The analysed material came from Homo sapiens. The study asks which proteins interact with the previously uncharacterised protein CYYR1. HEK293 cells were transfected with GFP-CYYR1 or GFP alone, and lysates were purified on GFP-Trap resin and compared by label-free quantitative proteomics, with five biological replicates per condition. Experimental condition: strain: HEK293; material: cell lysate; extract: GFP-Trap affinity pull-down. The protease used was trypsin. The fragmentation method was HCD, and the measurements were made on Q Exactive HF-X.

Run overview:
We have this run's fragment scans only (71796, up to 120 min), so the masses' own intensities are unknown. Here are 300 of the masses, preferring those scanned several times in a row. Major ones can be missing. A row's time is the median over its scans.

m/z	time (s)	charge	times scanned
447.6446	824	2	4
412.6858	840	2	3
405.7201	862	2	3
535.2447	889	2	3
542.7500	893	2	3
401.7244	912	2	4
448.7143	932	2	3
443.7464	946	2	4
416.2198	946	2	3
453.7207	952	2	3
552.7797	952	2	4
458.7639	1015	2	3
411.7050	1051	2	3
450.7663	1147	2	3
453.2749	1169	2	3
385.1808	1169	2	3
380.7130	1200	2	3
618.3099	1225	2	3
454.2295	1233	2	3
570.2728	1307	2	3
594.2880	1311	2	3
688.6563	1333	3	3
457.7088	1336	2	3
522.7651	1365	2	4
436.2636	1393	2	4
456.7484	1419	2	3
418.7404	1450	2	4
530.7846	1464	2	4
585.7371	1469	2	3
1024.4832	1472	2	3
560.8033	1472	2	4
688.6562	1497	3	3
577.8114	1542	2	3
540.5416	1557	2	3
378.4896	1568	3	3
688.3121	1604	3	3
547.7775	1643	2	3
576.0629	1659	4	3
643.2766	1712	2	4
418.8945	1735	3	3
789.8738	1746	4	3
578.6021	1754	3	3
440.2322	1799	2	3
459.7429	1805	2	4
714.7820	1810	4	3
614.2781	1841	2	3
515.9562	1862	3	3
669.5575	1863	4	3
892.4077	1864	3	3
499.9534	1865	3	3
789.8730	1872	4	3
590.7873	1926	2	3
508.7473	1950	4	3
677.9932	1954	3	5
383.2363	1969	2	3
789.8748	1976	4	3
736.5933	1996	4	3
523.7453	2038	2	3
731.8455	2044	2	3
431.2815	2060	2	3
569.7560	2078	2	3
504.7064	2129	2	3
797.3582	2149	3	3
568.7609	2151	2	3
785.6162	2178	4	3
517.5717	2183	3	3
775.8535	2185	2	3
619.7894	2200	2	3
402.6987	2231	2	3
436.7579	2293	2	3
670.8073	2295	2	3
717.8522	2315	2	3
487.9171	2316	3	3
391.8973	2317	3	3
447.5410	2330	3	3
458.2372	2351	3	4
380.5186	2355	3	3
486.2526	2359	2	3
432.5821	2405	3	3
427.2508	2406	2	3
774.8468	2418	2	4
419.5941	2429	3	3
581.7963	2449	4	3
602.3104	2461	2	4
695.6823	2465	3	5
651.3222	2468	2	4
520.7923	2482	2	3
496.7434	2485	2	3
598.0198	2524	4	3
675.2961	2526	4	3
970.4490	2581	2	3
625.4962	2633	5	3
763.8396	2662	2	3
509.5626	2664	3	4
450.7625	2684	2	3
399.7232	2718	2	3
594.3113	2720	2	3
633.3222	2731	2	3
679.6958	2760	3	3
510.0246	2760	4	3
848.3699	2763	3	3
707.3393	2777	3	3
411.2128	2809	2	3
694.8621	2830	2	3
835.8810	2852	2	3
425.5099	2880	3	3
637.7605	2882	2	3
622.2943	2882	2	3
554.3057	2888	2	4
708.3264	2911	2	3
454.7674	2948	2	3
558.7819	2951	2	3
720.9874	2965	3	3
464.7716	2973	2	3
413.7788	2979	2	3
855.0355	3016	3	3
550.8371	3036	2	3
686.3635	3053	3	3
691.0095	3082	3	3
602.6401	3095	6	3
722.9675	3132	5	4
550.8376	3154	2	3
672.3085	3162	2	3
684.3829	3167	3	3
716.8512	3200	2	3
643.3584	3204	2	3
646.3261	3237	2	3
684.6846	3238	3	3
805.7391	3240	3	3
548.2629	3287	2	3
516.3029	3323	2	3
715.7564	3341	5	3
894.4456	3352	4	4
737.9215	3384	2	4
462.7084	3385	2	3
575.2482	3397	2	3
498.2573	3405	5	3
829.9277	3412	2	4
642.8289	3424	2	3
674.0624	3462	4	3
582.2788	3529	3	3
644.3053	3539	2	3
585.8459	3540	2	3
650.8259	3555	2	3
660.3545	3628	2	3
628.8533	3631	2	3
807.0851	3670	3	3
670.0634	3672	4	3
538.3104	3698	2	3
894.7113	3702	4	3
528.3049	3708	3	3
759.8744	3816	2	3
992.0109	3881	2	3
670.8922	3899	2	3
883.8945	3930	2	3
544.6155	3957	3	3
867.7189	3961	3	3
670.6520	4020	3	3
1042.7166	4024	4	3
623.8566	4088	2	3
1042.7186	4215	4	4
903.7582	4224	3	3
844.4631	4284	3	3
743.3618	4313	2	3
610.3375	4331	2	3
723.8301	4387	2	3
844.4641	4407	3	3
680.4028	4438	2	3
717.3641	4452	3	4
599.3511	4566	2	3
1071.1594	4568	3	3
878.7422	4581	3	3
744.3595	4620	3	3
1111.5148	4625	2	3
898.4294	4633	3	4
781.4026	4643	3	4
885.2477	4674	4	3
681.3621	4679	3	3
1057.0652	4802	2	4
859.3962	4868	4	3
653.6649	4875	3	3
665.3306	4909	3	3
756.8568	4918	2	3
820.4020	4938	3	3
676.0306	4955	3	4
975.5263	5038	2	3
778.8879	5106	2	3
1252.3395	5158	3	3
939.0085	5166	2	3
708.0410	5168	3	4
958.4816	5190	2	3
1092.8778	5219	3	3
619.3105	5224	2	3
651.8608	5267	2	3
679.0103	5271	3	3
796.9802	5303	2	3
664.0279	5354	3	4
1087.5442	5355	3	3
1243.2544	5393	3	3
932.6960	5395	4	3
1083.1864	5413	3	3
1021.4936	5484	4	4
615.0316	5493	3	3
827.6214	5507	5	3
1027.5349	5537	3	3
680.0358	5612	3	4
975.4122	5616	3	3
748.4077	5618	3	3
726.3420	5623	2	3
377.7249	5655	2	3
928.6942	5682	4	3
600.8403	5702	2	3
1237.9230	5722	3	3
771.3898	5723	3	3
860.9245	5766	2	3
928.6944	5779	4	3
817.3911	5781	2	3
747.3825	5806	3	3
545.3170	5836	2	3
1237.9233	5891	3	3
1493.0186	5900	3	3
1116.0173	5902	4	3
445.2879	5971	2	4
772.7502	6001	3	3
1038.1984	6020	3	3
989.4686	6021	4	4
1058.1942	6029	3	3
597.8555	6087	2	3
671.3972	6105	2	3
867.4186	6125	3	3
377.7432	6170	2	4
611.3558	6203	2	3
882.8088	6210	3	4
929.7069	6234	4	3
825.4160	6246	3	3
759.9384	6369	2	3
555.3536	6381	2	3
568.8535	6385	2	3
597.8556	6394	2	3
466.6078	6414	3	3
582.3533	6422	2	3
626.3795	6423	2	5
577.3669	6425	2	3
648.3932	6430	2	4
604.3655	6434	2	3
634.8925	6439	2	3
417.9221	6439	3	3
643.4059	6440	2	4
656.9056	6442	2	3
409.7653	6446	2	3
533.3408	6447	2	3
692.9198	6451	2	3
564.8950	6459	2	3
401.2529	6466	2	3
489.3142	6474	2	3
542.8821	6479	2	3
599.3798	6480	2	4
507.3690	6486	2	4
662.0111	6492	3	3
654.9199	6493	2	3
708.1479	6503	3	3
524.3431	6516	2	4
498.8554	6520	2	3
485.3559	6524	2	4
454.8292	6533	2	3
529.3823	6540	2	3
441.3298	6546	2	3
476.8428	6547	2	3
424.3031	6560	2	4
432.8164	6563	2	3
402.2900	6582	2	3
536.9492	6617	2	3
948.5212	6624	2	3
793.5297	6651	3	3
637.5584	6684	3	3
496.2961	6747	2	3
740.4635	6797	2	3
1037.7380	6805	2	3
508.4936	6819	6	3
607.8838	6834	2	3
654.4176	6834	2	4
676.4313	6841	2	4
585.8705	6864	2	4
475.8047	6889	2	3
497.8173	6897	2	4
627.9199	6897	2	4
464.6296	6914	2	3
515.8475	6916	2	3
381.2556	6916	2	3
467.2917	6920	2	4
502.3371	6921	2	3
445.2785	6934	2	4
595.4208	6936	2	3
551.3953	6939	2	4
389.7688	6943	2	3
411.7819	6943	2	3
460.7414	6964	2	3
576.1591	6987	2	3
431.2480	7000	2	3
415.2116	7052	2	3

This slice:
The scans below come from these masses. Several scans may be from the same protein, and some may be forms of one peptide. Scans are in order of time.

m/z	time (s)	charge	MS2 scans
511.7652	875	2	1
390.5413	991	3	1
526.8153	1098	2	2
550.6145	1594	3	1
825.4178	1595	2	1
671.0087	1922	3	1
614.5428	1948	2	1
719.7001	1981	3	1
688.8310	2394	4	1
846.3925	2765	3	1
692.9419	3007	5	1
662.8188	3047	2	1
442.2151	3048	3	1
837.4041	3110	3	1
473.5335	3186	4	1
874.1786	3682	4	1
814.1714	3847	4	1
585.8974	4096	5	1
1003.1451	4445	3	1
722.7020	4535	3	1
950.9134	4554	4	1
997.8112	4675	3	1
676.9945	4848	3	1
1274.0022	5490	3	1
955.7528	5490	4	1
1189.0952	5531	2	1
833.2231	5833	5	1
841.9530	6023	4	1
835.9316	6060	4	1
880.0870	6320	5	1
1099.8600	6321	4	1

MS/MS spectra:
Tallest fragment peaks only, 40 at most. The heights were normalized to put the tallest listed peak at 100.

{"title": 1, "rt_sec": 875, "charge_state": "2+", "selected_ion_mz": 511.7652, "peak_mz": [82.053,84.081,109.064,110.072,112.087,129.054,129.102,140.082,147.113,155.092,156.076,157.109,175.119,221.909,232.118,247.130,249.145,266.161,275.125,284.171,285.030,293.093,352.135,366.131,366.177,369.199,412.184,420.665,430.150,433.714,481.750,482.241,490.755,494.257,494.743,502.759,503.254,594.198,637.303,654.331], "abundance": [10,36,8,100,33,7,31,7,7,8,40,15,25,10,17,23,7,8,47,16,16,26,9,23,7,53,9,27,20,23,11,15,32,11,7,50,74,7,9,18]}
Explained peaks:
  110.072 H immonium
  112.087 R-NH3 immonium
  157.109 y1-H2O+
  175.119 y1+
  369.199 y3+
  433.714 y7++
  502.759 parent-H2O++
  503.254 parent-NH3++
  637.303 b5-NH3+
  654.331 b5+
ID: RPREDHGR, probability 90%
From: Heterogeneous nuclear ribonucleoprotein U (HNRNPU, Q00839)

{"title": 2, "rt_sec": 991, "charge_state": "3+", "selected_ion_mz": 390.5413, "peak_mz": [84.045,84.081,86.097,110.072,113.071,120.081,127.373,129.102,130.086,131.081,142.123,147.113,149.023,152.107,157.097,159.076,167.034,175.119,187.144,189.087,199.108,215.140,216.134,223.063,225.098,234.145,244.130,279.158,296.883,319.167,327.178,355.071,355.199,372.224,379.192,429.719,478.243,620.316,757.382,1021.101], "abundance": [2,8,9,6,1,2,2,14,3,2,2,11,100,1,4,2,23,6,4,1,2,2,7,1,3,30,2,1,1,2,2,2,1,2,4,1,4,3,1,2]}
Explained peaks:
  84.045 E-H2O immonium
  84.081 K-NH3 immonium
  86.097 L/I immonium
  110.072 H immonium
  129.102 y1-H2O+
  130.086 y1-NH3+
  147.113 y1+
  187.144 a2+
  215.140 b2+
  319.167 y8+++
  379.192 y6++
  429.719 y7++
  478.243 y8++
  620.316 y5+
  757.382 y6+
ID: LTPTHGEMRK, probability 99%
From: ATP-binding cassette sub-family F member 1 (ABCF1, Q8NE71)

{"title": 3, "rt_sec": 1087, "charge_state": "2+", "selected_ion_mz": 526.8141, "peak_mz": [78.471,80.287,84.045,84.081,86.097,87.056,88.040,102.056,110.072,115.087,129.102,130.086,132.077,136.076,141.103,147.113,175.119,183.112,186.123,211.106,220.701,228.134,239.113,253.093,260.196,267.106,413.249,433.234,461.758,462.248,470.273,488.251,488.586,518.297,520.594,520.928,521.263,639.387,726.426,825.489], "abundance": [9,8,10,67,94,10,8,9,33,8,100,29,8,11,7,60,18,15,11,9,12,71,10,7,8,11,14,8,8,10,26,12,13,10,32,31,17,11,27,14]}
Explained peaks:
  84.081 K-NH3 immonium
  86.097 L/I immonium
  87.056 N immonium
  110.072 H immonium
  129.102 y1-H2O+
  130.086 y1-NH3+
  147.113 y1+
  211.106 b2-NH3+
  228.134 b2+
  260.196 y2+
  413.249 y7++
  461.758 y8-NH3++
  470.273 y8++
  518.297 parent-NH3++
  639.387 y5+
  726.426 y6+
  825.489 y7+
ID: LNVSHNKLK, probability 99%
From: Leucine-rich repeat-containing protein 40 (LRRC40, Q9H9A6)

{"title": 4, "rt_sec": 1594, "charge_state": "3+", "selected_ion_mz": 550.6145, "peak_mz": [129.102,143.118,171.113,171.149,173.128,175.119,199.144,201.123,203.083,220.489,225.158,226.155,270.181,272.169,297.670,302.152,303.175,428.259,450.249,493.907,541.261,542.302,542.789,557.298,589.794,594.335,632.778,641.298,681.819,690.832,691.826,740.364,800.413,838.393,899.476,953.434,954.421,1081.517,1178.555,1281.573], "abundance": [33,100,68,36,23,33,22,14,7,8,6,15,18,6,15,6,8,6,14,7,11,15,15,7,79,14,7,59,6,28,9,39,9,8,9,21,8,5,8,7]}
Explained peaks:
  143.118 a2+
  171.113 b2+
  171.149 int VV-CO
  175.119 y1+
  199.144 int VV
  203.083 int VC
  226.155 int PK
  270.181 b3+
  297.670 y4++
  302.152 int VVC
  303.175 y2+
  541.261 y8++
  589.794 y9++
  594.335 y4+
  632.778 y10-NH3++
  641.298 y10++
  681.819 y11-H2O++
  690.832 y11++
  740.364 y12++
  838.393 y6+
  953.434 y7+
  1081.517 y8+
  1281.573 y10+
ID: AVVVCPKDEDYKQR, probability 99%
From: Heterogeneous nuclear ribonucleoprotein U (HNRNPU, Q00839)

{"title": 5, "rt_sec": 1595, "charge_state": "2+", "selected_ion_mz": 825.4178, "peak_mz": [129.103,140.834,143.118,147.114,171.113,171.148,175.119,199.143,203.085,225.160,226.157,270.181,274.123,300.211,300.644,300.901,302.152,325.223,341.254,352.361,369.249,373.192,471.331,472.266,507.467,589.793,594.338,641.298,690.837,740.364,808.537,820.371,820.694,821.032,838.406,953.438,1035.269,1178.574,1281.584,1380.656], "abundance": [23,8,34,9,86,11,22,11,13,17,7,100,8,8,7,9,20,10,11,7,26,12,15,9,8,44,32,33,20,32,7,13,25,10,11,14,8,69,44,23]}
Same neutral mass as scan 4, at another charge and at about the same time. Shared peaks include scan 4's y4+, y6+, y7+, y9++, y10+, y10++, y11++ and y12++.
Explained peaks:
  143.118 a2+
  171.113 b2+
  171.148 int VV-CO
  175.119 y1+
  199.143 int VV
  203.085 int VC
  226.157 int PK
  270.181 b3+
  302.152 int VVC
  341.254 a4+
  369.249 b4+
  589.793 y9++
  594.338 y4+
  641.298 y10++
  690.837 y11++
  740.364 y12++
  838.406 y6+
  953.438 y7+
  1178.574 y9+
  1281.584 y10+
  1380.656 y11+
ID: AVVVCPKDEDYKQR, probability 99%
From: Heterogeneous nuclear ribonucleoprotein U (HNRNPU, Q00839)

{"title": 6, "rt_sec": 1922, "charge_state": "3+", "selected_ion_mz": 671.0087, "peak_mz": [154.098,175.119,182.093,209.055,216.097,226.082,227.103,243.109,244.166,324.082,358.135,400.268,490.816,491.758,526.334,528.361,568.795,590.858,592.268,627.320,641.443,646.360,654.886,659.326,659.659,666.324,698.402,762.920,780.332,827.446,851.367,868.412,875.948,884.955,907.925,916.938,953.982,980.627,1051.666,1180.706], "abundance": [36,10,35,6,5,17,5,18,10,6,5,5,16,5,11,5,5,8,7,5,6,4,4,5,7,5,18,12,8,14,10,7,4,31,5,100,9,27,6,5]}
Explained peaks:
  216.097 int SQ
  226.082 b2-NH3+
  227.103 int PE
  243.109 b2+
  244.166 y2+
  358.135 b3+
  400.268 y3+
  490.816 y8++
  526.334 y9++
  528.361 y4+
  590.858 y10++
  641.443 y5+
  654.886 y11++
  698.402 y12++
  762.920 y13++
  827.446 y14++
  875.948 y15-H2O++
  884.955 y15++
  980.627 y8+
  1051.666 y9+
  1180.706 y10+
ID: NQDEESQEAPELLKRPK, probability 99%
From: ATP-binding cassette sub-family F member 1 (ABCF1, Q8NE71)

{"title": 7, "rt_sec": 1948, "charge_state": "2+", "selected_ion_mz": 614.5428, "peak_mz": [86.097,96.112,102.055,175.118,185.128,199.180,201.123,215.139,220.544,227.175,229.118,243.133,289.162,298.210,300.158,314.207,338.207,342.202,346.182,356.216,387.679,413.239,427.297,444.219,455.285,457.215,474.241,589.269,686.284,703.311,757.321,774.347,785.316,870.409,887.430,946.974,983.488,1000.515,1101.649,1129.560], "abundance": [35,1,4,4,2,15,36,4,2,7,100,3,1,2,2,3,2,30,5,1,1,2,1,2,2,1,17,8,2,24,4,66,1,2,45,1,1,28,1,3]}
Explained peaks: none made
ID: no confident match
Part of the spectrum fits: VEIIANDQGNR (2+), giving y1+ 175.118, b2+ 229.118, y2+ 289.162, b3+ 342.202, y3+ 346.182, b4+ 455.285, y4+ 474.241, y5+ 589.269, y6+ 703.311, y7+ 774.347, y8+ 887.430, y9+ 1000.515, y10+ 1129.560

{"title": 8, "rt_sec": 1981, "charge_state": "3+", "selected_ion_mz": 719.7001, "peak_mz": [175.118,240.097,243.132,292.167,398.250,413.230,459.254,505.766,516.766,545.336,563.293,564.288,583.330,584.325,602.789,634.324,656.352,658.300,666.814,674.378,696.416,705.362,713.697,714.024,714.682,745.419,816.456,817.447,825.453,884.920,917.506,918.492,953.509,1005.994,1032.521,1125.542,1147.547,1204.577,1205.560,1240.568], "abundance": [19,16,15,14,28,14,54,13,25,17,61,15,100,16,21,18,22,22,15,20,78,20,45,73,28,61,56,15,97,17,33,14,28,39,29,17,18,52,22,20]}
Explained peaks:
  243.132 int LE
  292.167 b5++
  398.250 b3+
  413.230 b7++
  459.254 y8++
  505.766 b9++
  516.766 y9++
  545.336 y4+
  563.293 b10++
  583.330 b5+
  602.789 y11++
  658.300 y12-NH3++
  666.814 y12++
  674.378 y5+
  696.416 b6+
  713.697 parent-H2O+++
  714.024 parent-NH3+++
  745.419 y6+
  816.456 y7+
  825.453 b7+
  884.920 b16++
  917.506 y8+
  953.509 b8+
  1005.994 b18++
  1032.521 y9+
  1125.542 b10+
  1147.547 y10+
  1204.577 y11+
  1240.568 b11+
ID: RLQGQLEQGDDTAAERLEK, probability 99%
From: ATP-binding cassette sub-family F member 1 (ABCF1, Q8NE71)

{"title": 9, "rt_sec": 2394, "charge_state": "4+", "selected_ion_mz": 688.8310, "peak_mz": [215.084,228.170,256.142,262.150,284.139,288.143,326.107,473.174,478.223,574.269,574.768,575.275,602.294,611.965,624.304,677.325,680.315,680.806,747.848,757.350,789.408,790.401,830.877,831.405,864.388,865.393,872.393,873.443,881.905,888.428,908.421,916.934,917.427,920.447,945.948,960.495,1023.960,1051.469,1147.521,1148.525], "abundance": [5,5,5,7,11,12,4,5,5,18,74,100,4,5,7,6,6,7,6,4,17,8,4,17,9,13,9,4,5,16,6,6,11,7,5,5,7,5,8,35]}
Explained peaks:
  262.150 y2+
  288.143 y5++
  478.223 y4+
  575.275 y5+
  602.294 y11-H2O++
  680.315 b13++
  757.350 b15-H2O++
  789.408 y7+
  830.877 b16++
  872.393 b17-H2O++
  908.421 b18-NH3++
  916.934 b18++
  917.427 b18++ isotope
  920.447 y8+
  1023.960 b20-H2O++
ID: SKIKDDGPSQSESATETAMTLPSESR, probability 90%
From: Leucine-rich repeat-containing protein 40 (LRRC40, Q9H9A6)

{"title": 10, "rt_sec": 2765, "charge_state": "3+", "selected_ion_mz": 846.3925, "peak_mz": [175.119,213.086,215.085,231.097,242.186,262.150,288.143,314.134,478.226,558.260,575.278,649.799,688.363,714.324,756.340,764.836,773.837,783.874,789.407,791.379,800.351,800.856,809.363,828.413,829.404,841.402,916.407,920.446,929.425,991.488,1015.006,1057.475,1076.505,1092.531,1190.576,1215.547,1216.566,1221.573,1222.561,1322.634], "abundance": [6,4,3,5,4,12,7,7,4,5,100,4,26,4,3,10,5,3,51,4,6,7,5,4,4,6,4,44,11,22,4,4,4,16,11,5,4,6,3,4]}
Compared with scan 9, the neutral mass is about 215.14 Da lighter. Recurring here: scan 9's y2+, y4+, y5+, y5++, y7+ and y8+. Shifted by that mass, divided by the ion's charge: that scan's b18++ to 809.363 (b16++ here).
Explained peaks:
  175.119 y1+
  213.086 int TE-H2O
  231.097 int TE
  242.186 b2+
  262.150 y2+
  288.143 y5++
  314.134 int PSE
  478.226 y4+
  575.278 y5+
  649.799 b13-H2O++
  688.363 y6+
  714.324 b14-H2O++
  764.836 b15-H2O++
  773.837 b15++
  789.407 y7+
  800.351 b16-H2O++
  800.856 b16-NH3++
  809.363 b16++
  841.402 b8+
  916.407 b18-H2O++
  920.446 y8+
  991.488 y9+
  1057.475 b10+
  1092.531 y10+
  1215.547 b12+
  1221.573 y11+
  1322.634 y12+
ID: IKDDGPSQSESATETAMTLPSESR, probability 99%
From: Leucine-rich repeat-containing protein 40 (LRRC40, Q9H9A6)

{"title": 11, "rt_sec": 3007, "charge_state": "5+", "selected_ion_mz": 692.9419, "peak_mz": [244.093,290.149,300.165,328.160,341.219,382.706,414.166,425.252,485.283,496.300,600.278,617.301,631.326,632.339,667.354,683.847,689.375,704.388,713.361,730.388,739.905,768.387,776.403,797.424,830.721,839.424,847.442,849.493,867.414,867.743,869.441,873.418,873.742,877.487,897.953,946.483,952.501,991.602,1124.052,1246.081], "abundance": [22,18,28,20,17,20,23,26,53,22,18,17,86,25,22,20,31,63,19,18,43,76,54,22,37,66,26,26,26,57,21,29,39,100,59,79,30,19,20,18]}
Explained peaks:
  300.165 a4+
  328.160 b4+
  496.300 y9++
  600.278 b7-NH3+
  617.301 b7+
  713.361 b8-NH3+
  730.388 b8+
  830.721 y21+++
  873.418 y22+++
  991.602 y9+
  1124.052 y19++
ID: GGNVFAALIQDQSEEEEEEEKHPPKPAKPEK, probability 60%; or something else, probability 40%
From: ATP-binding cassette sub-family F member 1 (ABCF1, Q8NE71), if the peptide is right

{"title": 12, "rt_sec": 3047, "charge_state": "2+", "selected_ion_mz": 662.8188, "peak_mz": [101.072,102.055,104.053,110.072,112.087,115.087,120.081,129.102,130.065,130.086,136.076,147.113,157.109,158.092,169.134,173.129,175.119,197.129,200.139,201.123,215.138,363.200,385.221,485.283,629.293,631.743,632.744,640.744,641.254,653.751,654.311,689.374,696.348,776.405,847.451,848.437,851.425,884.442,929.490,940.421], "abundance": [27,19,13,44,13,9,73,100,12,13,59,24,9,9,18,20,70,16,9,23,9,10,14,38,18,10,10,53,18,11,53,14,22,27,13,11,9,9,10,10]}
Explained peaks:
  102.055 E immonium
  112.087 R-NH3 immonium
  136.076 Y immonium
  157.109 y1-H2O+
  158.092 y1-NH3+
  175.119 y1+
  385.221 b3+
  629.293 b5+
  654.311 parent-NH3++
  696.348 y6+
  884.442 b8+
  940.421 y8+
ID: RLDEDLAAYCR, probability 90%
From: 2',3'-cyclic-nucleotide 3'-phosphodiesterase (CNP, P09543)

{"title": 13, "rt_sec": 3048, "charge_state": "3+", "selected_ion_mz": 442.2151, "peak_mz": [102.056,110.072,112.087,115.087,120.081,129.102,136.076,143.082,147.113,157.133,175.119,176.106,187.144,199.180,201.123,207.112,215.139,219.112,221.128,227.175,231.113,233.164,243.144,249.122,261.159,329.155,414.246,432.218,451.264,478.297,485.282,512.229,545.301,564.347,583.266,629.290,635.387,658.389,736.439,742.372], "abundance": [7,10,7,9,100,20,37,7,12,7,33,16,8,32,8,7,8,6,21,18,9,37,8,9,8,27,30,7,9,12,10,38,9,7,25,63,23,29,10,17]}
Explained peaks:
  102.056 E immonium
  112.087 R-NH3 immonium
  136.076 Y immonium
  175.119 y1+
  249.122 b4-NH3++
  512.229 y4+
  583.266 y5+
  629.290 b5+
  742.372 b6+
ID: RLDEDLAAYCR, probability 90%
From: 2',3'-cyclic-nucleotide 3'-phosphodiesterase (CNP, P09543)

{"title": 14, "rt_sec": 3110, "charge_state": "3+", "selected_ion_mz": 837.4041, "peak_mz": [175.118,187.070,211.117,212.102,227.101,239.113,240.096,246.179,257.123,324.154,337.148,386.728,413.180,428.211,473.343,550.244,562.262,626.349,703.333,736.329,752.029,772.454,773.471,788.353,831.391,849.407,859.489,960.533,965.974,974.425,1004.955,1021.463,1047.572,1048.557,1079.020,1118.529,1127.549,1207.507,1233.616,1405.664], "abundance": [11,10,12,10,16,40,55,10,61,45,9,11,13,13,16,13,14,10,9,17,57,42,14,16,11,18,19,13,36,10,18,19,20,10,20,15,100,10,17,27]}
Explained peaks:
  187.070 int GE
  227.101 int PE
  239.113 b2-H2O+
  240.096 b2-NH3+
  246.179 y2+
  257.123 b2+
  324.154 int PPE
  337.148 b3-NH3+
  386.728 y7++
  413.180 int PEW
  428.211 int PSDK
  473.343 y4+
  562.262 b5-H2O+
  626.349 int PSDKVV
  703.333 y14++
  736.329 int PPEPEW
  752.029 y21+++
  772.454 y7+
  788.353 b7-H2O+
  831.391 parent-H2O+++
  859.489 y8+
  960.533 y9+
  965.974 y18++
  974.425 b8-H2O+
  1047.572 y10+
  1079.020 y20++
  1118.529 y21-H2O++
  1127.549 y21++
  1233.616 y12+
  1405.664 y14+
ID: QQPPEPEWIGDGESTSPSDKVVK, probability 99%
From: ATP-binding cassette sub-family F member 1 (ABCF1, Q8NE71)

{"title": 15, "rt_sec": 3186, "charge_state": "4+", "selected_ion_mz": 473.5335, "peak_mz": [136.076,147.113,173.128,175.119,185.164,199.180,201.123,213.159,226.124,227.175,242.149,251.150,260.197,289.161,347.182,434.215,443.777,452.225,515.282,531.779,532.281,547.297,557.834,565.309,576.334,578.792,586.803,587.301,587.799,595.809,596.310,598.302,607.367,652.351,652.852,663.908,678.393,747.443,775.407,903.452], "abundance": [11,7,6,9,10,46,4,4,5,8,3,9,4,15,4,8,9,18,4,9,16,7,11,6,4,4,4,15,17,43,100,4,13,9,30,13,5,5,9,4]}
Explained peaks:
  147.113 y1+
  251.150 b2+
  260.197 y2+
  347.182 b3-H2O+
  434.215 b4-H2O+
  443.777 y7++
  452.225 b4+
  547.297 b5-H2O+
  557.834 y9++
  565.309 b5+
  607.367 y10++
  663.908 y11++
  678.393 b6+
ID: HLNSILVLDLRDNKLK, probability 99%
From: Leucine-rich repeat-containing protein 40 (LRRC40, Q9H9A6)

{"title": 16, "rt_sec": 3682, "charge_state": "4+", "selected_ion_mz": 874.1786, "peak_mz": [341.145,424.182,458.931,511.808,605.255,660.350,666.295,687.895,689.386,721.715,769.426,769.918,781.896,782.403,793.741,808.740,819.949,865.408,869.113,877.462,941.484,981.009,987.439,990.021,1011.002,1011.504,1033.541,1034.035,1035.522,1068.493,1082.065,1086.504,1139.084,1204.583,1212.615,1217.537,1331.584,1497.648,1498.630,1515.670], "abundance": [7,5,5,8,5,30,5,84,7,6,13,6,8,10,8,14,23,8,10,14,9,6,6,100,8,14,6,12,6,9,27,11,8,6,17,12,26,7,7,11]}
Explained peaks:
  341.145 int PQD
  458.931 y13+++
  511.808 y9++
  605.255 int PQDTY
  660.350 y18+++
  666.295 b13++
  687.895 y13++
  721.715 y20+++
  769.426 y14++
  819.949 y15++
  877.462 y16++
  941.484 y17++
  981.009 y18-H2O++
  987.439 b10+
  990.021 y18++
  1033.541 y19++
  1034.035 y19++ isotope
  1068.493 b11-H2O+
  1082.065 y20++
  1086.504 b11+
  1139.084 y21++
  1217.537 b12+
  1331.584 b13+
  1497.648 b15-H2O+
  1498.630 b15-NH3+
  1515.670 b15+
ID: TSSDSALHTSVMNPSPQDTYPGPTPPSILPSRR, probability 90%
From: CREB-regulated transcription coactivator 2 (CRTC2, Q53ET0)

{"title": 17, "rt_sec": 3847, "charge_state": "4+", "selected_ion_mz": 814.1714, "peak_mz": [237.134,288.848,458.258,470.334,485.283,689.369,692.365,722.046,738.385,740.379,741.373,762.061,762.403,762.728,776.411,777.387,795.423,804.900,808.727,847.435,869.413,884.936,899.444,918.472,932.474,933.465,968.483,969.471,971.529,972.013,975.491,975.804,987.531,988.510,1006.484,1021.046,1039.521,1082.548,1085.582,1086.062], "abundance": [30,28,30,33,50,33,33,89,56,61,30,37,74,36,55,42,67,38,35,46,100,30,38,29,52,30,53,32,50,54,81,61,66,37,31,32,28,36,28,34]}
Explained peaks:
  458.258 b4+
  740.379 y6+
  762.728 b21+++
  869.413 y7+
  968.483 y8+
  1039.521 y9+
ID: ISKEVLAGRPLFPHVLCHNCAVEFNFGQK, probability 60%; or something else, probability 40%
From: Heterogeneous nuclear ribonucleoprotein U (HNRNPU, Q00839), if the peptide is right

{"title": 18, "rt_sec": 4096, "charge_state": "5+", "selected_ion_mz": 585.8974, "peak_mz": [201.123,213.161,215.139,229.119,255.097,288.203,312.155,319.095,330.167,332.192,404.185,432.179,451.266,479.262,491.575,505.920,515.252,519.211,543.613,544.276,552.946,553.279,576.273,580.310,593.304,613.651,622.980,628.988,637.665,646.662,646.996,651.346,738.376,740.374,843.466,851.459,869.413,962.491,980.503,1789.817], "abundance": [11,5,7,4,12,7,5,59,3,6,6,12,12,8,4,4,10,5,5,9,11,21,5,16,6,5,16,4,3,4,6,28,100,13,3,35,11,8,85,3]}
Explained peaks:
  201.123 a2+
  229.119 b2+
  332.192 y3+
  479.262 y4+
  576.273 y5-NH3+
  593.304 y5+
  740.374 y6+
  869.413 y7+
ID: EVLAGRPLFPHVLCHNCAVEFNFGQK, probability 60%; or something else, probability 40%
From: Heterogeneous nuclear ribonucleoprotein U (HNRNPU, Q00839), if the peptide is right

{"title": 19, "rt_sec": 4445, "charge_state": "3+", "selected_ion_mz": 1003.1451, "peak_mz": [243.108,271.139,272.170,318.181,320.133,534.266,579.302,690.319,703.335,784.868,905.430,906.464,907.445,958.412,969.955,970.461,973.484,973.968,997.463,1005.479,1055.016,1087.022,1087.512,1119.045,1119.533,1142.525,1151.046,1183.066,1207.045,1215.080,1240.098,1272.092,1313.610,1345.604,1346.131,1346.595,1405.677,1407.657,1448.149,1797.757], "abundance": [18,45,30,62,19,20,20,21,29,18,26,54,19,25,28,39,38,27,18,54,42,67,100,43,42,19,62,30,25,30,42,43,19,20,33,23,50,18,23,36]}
Explained peaks:
  243.108 int NQ
  318.181 b3+
  579.302 b5+
  690.319 b6-NH3+
  784.868 y12++
  905.430 y14++
  906.464 y7+
  969.955 y15++
  970.461 y15++ isotope
  973.484 y16-CH4SO++
  997.463 parent-NH3+++
  1005.479 y16++
  1055.016 y17-CH4SO++
  1087.022 y17++
  1119.045 y18-CH4SO++
  1119.533 y9-NH3+
  1142.525 y18-NH3++
  1151.046 y18++
  1215.080 b20++
  1240.098 y20-CH4SO++
  1272.092 y20++
  1345.604 y21++
ID: IGFFNQQYAEQLRM[Oxidation]EETPTEYLQR, probability 90%
From: ATP-binding cassette sub-family F member 1 (ABCF1, Q8NE71)

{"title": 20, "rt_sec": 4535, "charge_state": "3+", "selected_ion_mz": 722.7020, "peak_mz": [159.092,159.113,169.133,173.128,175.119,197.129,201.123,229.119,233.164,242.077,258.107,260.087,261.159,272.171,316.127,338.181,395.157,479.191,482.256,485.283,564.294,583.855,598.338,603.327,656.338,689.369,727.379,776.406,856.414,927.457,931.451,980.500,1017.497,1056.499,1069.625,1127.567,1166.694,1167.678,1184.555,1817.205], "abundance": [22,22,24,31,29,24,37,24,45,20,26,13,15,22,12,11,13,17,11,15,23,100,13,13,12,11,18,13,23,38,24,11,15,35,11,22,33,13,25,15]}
Explained peaks:
  159.092 W immonium
  175.119 y1+
  242.077 b3-H2O+
  260.087 b3+
  479.191 int YWE
  583.855 y10++
  1069.625 y9+
  1166.694 y10+
ID: DSGYYWEVPPSEVQLLKR, probability 60%; or something else, probability 40%
From: Serine/threonine-protein kinase A-Raf (ARAF, P10398), if the peptide is right

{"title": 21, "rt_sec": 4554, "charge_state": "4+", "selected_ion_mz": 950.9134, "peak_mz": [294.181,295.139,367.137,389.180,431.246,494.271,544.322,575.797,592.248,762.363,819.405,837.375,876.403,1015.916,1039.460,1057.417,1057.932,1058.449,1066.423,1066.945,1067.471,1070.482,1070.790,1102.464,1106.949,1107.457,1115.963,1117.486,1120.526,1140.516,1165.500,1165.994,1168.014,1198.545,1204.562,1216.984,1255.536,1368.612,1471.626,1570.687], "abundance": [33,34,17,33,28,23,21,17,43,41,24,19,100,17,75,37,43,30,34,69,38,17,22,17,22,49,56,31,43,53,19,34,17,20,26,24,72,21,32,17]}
Explained peaks:
  294.181 y2+
  367.137 b3+
  431.246 y3+
  494.271 b5-H3PO4+
  544.322 y4+
  592.248 b5+
  762.363 y6+
  876.403 y7+
  1015.916 b17++
  1039.460 y8+
  1057.417 b18-H2O++
  1057.932 b18-NH3++
  1066.423 b18++
  1070.482 y27+++
  1106.949 b19-H2O++
  1107.457 b19-NH3++
  1115.963 b19++
  1140.516 y9+
  1165.500 b20++
  1165.994 b20++ isotope
  1168.014 b21-H3PO4++
  1216.984 b21++
  1255.536 y10+
  1368.612 y11+
  1471.626 y12+
  1570.687 y13+
ID: AKS[Phospho]PQPPVEEEDEHFDDTVVCLDTYNCDLHFK, probability 90%
From: Heterogeneous nuclear ribonucleoprotein U (HNRNPU, Q00839)

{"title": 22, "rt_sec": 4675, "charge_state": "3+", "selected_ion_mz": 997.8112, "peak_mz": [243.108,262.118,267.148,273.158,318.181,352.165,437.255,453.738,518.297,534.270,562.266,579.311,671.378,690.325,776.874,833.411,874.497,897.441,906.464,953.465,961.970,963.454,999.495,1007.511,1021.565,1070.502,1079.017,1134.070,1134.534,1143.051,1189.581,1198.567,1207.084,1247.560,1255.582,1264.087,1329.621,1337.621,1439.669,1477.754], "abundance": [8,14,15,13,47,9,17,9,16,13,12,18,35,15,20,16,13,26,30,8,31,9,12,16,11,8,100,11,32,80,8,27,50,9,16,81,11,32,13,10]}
Against scan 19, this peptide measures about 16.00 Da lighter. Shared peaks include that scan's b3+ and y7+. Shifted by that mass, divided by the ion's charge: that scan's b20++ to 1207.084, y12++ to 776.874, y14++ to 897.441, y15++ to 961.970, y17++ to 1079.017.
Explained peaks:
  243.108 int NQ
  262.118 int FN
  318.181 b3+
  352.165 int GFF
  453.738 y7++
  562.266 b5-NH3+
  690.325 b6-NH3+
  776.874 y12++
  833.411 y13++
  897.441 y14++
  906.464 y7+
  953.465 y15-NH3++
  961.970 y15++
  1007.511 y8+
  1070.502 y17-NH3++
  1079.017 y17++
  1134.534 y18-NH3++
  1143.051 y18++
  1198.567 b10+
  1207.084 b20++
  1255.582 y20-NH3++
  1264.087 y20++
  1337.621 y21++
  1439.669 b12+
ID: IGFFNQQYAEQLRMEETPTEYLQR, probability 90%
From: ATP-binding cassette sub-family F member 1 (ABCF1, Q8NE71)

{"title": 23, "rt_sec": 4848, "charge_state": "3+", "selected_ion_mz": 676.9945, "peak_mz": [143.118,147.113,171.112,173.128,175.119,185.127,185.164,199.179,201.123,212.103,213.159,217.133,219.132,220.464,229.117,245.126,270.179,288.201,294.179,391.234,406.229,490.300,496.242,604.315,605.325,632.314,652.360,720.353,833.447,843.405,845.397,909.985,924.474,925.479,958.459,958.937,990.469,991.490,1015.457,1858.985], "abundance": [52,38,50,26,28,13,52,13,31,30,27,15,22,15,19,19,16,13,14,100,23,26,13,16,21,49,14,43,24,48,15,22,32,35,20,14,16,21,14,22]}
Explained peaks:
  143.118 a2+
  147.113 y1+
  171.112 b2+
  294.179 y2+
  391.234 y3+
  490.300 y4+
  605.325 y5+
  720.353 y6+
  833.447 y7+
  958.459 y17++
  1015.457 b10-H2O+
ID: LGADFHGTFSYLDDVPFK, probability 98%
From: Ubiquitin-associated protein 1 (UBAP1, Q9NZ09)
Likely also present: DRVGGFPNFLSNAFVSTAK (3+), giving y4+ 406.229, b6+ 632.314, b8+ 843.405, y9+ 924.474

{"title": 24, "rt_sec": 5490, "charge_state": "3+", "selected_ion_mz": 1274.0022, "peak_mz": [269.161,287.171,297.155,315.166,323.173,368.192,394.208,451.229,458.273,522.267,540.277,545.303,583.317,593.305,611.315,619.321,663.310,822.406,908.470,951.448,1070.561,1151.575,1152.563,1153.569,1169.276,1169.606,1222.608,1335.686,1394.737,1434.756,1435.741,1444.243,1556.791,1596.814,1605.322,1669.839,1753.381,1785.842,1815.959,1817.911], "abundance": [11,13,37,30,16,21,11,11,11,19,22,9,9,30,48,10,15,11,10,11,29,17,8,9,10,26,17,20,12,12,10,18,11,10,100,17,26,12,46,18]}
Explained peaks:
  287.171 a4+
  297.155 b4-H2O+
  315.166 b4+
  323.173 int PPQ
  394.208 b5-H2O+
  451.229 int PQPQ
  458.273 y4+
  522.267 b7-H2O+
  540.277 b7+
  545.303 y5+
  583.317 a8+
  593.305 b8-H2O+
  611.315 b8+
  663.310 int PPQPQD
  822.406 y7+
  908.470 y17++
  951.448 y8+
  1151.575 y10+
  1222.608 y11+
  1335.686 y12+
  1434.756 y13+
  1435.741 y26-NH3++
  1444.243 y26++
  1556.791 b31++
  1596.814 y29-NH3++
  1605.322 y29++
  1815.959 y17+
ID: ATAAPAGAPPQPQDLEFTKLPNGLVIASLENYSPVSR, probability 90%
From: Cytochrome b-c1 complex subunit 2, mitochondrial (UQCRC2, P22695)

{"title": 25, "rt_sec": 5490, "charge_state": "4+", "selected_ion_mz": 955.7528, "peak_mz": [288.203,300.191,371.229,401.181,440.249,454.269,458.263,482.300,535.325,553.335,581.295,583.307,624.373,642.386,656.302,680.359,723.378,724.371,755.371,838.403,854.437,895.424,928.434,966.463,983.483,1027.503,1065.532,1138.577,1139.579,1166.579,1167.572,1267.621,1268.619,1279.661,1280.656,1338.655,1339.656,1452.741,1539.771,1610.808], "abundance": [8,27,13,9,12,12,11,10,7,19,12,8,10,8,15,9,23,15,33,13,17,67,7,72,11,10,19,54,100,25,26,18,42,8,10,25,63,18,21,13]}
Explained peaks:
  458.263 y4+
ID: ATAAPAGAPPQPQDLEFTKLPNGLVIASLENYSPVSR, probability 60%; or something else, probability 40%
From: Cytochrome b-c1 complex subunit 2, mitochondrial (UQCRC2, P22695), if the peptide is right
Likely also present: SLVASLAEPDFVVTDFAK (2+), giving b3+ 300.191, b4+ 371.229, y5+ 581.295, b7+ 642.386, y6+ 680.359, y10+ 1138.577, y11+ 1267.621, y12+ 1338.655

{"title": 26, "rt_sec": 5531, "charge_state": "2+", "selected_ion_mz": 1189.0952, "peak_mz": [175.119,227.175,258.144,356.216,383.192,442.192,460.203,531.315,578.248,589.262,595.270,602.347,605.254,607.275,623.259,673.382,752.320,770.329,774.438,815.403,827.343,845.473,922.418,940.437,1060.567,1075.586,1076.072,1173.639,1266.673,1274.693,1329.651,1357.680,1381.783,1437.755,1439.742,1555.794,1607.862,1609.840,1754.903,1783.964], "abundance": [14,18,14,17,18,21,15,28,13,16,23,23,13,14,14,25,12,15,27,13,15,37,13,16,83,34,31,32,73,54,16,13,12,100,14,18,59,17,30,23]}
Explained peaks:
  258.144 int SGL
  531.315 y5+
  595.270 a6+
  602.347 y6+
  605.254 b6-H2O+
  623.259 b6+
  673.382 y7+
  752.320 b7-H2O+
  770.329 b7+
  774.438 y8+
  827.343 b8+
  845.473 y9+
  922.418 b9-H2O+
  940.437 b9+
  1060.567 y11+
  1173.639 y12+
  1274.693 y13+
  1437.755 y14+
  1607.862 y16+
  1754.903 y17+
ID: YSDSGLFGIYTISQATAAGDVIK, probability 99%
From: Cytochrome b-c1 complex subunit 2, mitochondrial (UQCRC2, P22695)

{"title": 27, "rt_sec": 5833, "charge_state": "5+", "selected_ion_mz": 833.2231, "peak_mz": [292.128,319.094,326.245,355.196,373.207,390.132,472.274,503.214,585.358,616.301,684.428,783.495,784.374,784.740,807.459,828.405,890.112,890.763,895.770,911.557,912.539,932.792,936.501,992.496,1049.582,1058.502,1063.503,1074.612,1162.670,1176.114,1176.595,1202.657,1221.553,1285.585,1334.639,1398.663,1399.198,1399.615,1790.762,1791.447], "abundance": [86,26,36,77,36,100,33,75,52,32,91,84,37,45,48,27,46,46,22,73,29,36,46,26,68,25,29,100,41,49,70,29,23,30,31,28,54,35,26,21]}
Explained peaks:
  292.128 int QY
  326.245 b3+
  355.196 y3-H2O+
  373.207 y3+
  472.274 y4+
  585.358 y5+
  684.428 y6+
  783.495 y7+
  890.112 b22+++
  911.557 y8+
  932.792 b23+++
  1074.612 y9+
  1176.114 b19++
  1202.657 y10+
  1334.639 b22++
  1398.663 b23++
ID: ILVLDDTNHERERLEQLFEMADQYQYQVVLVEPK via the M+1 peak, probability 80%; or something else, probability 20%
From: 2',3'-cyclic-nucleotide 3'-phosphodiesterase (CNP, P09543), if the peptide is right

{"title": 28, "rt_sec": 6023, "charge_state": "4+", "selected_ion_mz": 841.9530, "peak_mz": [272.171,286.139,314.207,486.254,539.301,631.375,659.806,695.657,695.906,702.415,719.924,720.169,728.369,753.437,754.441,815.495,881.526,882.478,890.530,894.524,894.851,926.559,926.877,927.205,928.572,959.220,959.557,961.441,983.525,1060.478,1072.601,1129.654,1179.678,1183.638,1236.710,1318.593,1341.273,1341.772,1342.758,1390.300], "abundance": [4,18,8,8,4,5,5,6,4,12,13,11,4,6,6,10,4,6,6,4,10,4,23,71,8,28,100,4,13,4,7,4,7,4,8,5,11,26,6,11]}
Explained peaks: none made
ID: none found

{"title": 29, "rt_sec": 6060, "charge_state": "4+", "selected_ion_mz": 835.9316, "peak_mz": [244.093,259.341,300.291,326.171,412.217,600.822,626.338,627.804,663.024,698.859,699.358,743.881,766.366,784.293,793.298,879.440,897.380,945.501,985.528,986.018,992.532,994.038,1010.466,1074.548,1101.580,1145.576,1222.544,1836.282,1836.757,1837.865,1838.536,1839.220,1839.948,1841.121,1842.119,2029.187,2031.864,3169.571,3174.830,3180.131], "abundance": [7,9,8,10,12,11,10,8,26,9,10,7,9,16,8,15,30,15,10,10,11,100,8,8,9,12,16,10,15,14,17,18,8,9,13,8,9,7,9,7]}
Explained peaks:
  663.024 y17+++
  784.293 b7+
  897.380 b8+
  945.501 y16++
  985.528 y17-NH3++
  994.038 y17++
  1010.466 b9+
  1222.544 b11-H2O+
ID: HLDCNSNLLETIPPELAGMESLELLYLRR via the M+1 peak, probability 60%; or something else, probability 40%
From: Leucine-rich repeat-containing protein 40 (LRRC40, Q9H9A6), if the peptide is right

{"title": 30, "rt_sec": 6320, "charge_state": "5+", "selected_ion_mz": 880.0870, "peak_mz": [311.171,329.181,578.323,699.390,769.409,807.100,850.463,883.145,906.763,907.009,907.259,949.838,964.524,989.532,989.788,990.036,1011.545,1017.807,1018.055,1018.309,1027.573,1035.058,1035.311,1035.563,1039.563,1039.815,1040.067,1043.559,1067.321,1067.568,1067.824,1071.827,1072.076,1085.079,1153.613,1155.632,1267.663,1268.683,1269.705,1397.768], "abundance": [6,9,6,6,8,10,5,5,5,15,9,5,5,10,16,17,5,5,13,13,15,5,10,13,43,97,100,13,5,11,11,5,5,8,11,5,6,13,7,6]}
Explained peaks:
  311.171 b3-H2O+
  329.181 b3+
  578.323 b10++
  699.390 y12++
  769.409 y20+++
  807.100 y21+++
  883.145 y23+++
  949.838 y25+++
  1011.545 y8-H2O+
  1027.573 y18++
  1043.559 y28+++
  1085.079 y19++
  1153.613 y20++
  1155.632 b10+
  1267.663 y22++
  1397.768 y12+
ID: LQSLTDDLRLLPALTVLDIHDNQLTSLPSAIRELENLQK, probability 90%
From: Leucine-rich repeat-containing protein 40 (LRRC40, Q9H9A6)

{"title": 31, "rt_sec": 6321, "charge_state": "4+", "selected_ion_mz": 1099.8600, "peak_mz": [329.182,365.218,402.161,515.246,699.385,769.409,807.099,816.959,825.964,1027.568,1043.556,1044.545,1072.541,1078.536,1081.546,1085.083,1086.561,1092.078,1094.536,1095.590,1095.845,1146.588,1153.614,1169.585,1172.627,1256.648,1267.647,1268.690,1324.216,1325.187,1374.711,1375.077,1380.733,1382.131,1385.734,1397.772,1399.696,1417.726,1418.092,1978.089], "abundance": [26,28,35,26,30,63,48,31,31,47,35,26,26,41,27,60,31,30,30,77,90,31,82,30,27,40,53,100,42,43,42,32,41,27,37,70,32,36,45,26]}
The same neutral mass as scan 30, in a different charge state and at about the same time. Shared peaks include scan 30's y12++, y18++, y19++, y20++, y20+++, y21+++, y22++ and y28+++.
Explained peaks:
  329.182 b3+
  699.385 y12++
  769.409 y20+++
  807.099 y21+++
  816.959 b15-H2O++
  825.964 b15++
  1027.568 y18++
  1043.556 y28+++
  1085.083 y19++
  1095.590 parent-NH3++++
  1095.845 parent-NH3++++ isotope
  1153.614 y20++
  1267.647 y22++
  1324.216 y23++
  1380.733 y12-NH3+
  1385.734 y37+++
  1397.772 y12+
  1978.089 b18+
ID: LQSLTDDLRLLPALTVLDIHDNQLTSLPSAIRELENLQK, probability 90%
From: Leucine-rich repeat-containing protein 40 (LRRC40, Q9H9A6)

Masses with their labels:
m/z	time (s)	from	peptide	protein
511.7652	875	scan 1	RPREDHGR	HNRNPU
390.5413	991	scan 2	LTPTHGEMRK	ABCF1
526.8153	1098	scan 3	LNVSHNKLK	LRRC40
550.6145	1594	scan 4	AVVVCPKDEDYKQR	HNRNPU
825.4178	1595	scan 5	AVVVCPKDEDYKQR	HNRNPU
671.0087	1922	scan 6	NQDEESQEAPELLKRPK	ABCF1
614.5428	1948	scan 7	unknown	-
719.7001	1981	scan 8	RLQGQLEQGDDTAAERLEK	ABCF1
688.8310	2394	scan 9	SKIKDDGPSQSESATETAMTLPSESR	LRRC40
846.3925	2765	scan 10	IKDDGPSQSESATETAMTLPSESR	LRRC40
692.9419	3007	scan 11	GGNVFAALIQDQSEEEEEEEKHPPKPAKPEK (uncertain)	ABCF1, if the peptide is right
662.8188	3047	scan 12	RLDEDLAAYCR	CNP
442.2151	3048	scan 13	RLDEDLAAYCR	CNP
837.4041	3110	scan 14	QQPPEPEWIGDGESTSPSDKVVK	ABCF1
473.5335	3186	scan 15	HLNSILVLDLRDNKLK	LRRC40
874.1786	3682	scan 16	TSSDSALHTSVMNPSPQDTYPGPTPPSILPSRR	CRTC2
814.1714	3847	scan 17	ISKEVLAGRPLFPHVLCHNCAVEFNFGQK (uncertain)	HNRNPU, if the peptide is right
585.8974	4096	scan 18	EVLAGRPLFPHVLCHNCAVEFNFGQK (uncertain)	HNRNPU, if the peptide is right
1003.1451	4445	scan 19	IGFFNQQYAEQLRM[Oxidation]EETPTEYLQR	ABCF1
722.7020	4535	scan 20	DSGYYWEVPPSEVQLLKR (uncertain)	ARAF, if the peptide is right
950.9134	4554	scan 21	AKS[Phospho]PQPPVEEEDEHFDDTVVCLDTYNCDLHFK	HNRNPU
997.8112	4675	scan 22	IGFFNQQYAEQLRMEETPTEYLQR	ABCF1
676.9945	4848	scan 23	LGADFHGTFSYLDDVPFK	UBAP1
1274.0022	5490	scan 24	ATAAPAGAPPQPQDLEFTKLPNGLVIASLENYSPVSR	UQCRC2
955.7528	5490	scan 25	ATAAPAGAPPQPQDLEFTKLPNGLVIASLENYSPVSR (uncertain)	UQCRC2, if the peptide is right
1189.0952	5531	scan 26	YSDSGLFGIYTISQATAAGDVIK	UQCRC2
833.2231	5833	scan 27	ILVLDDTNHERERLEQLFEMADQYQYQVVLVEPK via the M+1 peak (uncertain)	CNP, if the peptide is right
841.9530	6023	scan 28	unknown	-
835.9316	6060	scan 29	HLDCNSNLLETIPPELAGMESLELLYLRR via the M+1 peak (uncertain)	LRRC40, if the peptide is right
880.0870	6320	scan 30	LQSLTDDLRLLPALTVLDIHDNQLTSLPSAIRELENLQK	LRRC40
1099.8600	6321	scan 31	LQSLTDDLRLLPALTVLDIHDNQLTSLPSAIRELENLQK	LRRC40

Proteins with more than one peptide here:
- Scans 1, 4, 5 and 21: 3 peptides of Heterogeneous nuclear ribonucleoprotein U (HNRNPU, Q00839). These scans cover residues 248-255, 269-300 and 603-616 of its 825 residues. Scans 17 and 18 may belong here too.
- Scans 2, 6, 8, 14, 19 and 22: 5 peptides of ATP-binding cassette sub-family F member 1 (ABCF1, Q8NE71). These scans cover residues 7-29, 396-414, 590-606, 675-684 and 690-713 of its 845 residues. Scan 11 may belong here too.
- Scans 3, 9, 10, 15, 30 and 31: 5 peptides of Leucine-rich repeat-containing protein 40 (LRRC40, Q9H9A6). These scans cover residues 94-141, 287-302 and 367-392 of its 602 residues. Scan 29 may belong here too.
- Scans 24 and 26: 2 peptides of Cytochrome b-c1 complex subunit 2, mitochondrial (UQCRC2, P22695). These scans cover residues 24-60 and 330-352 of its 453 residues. Scan 25 may belong here too.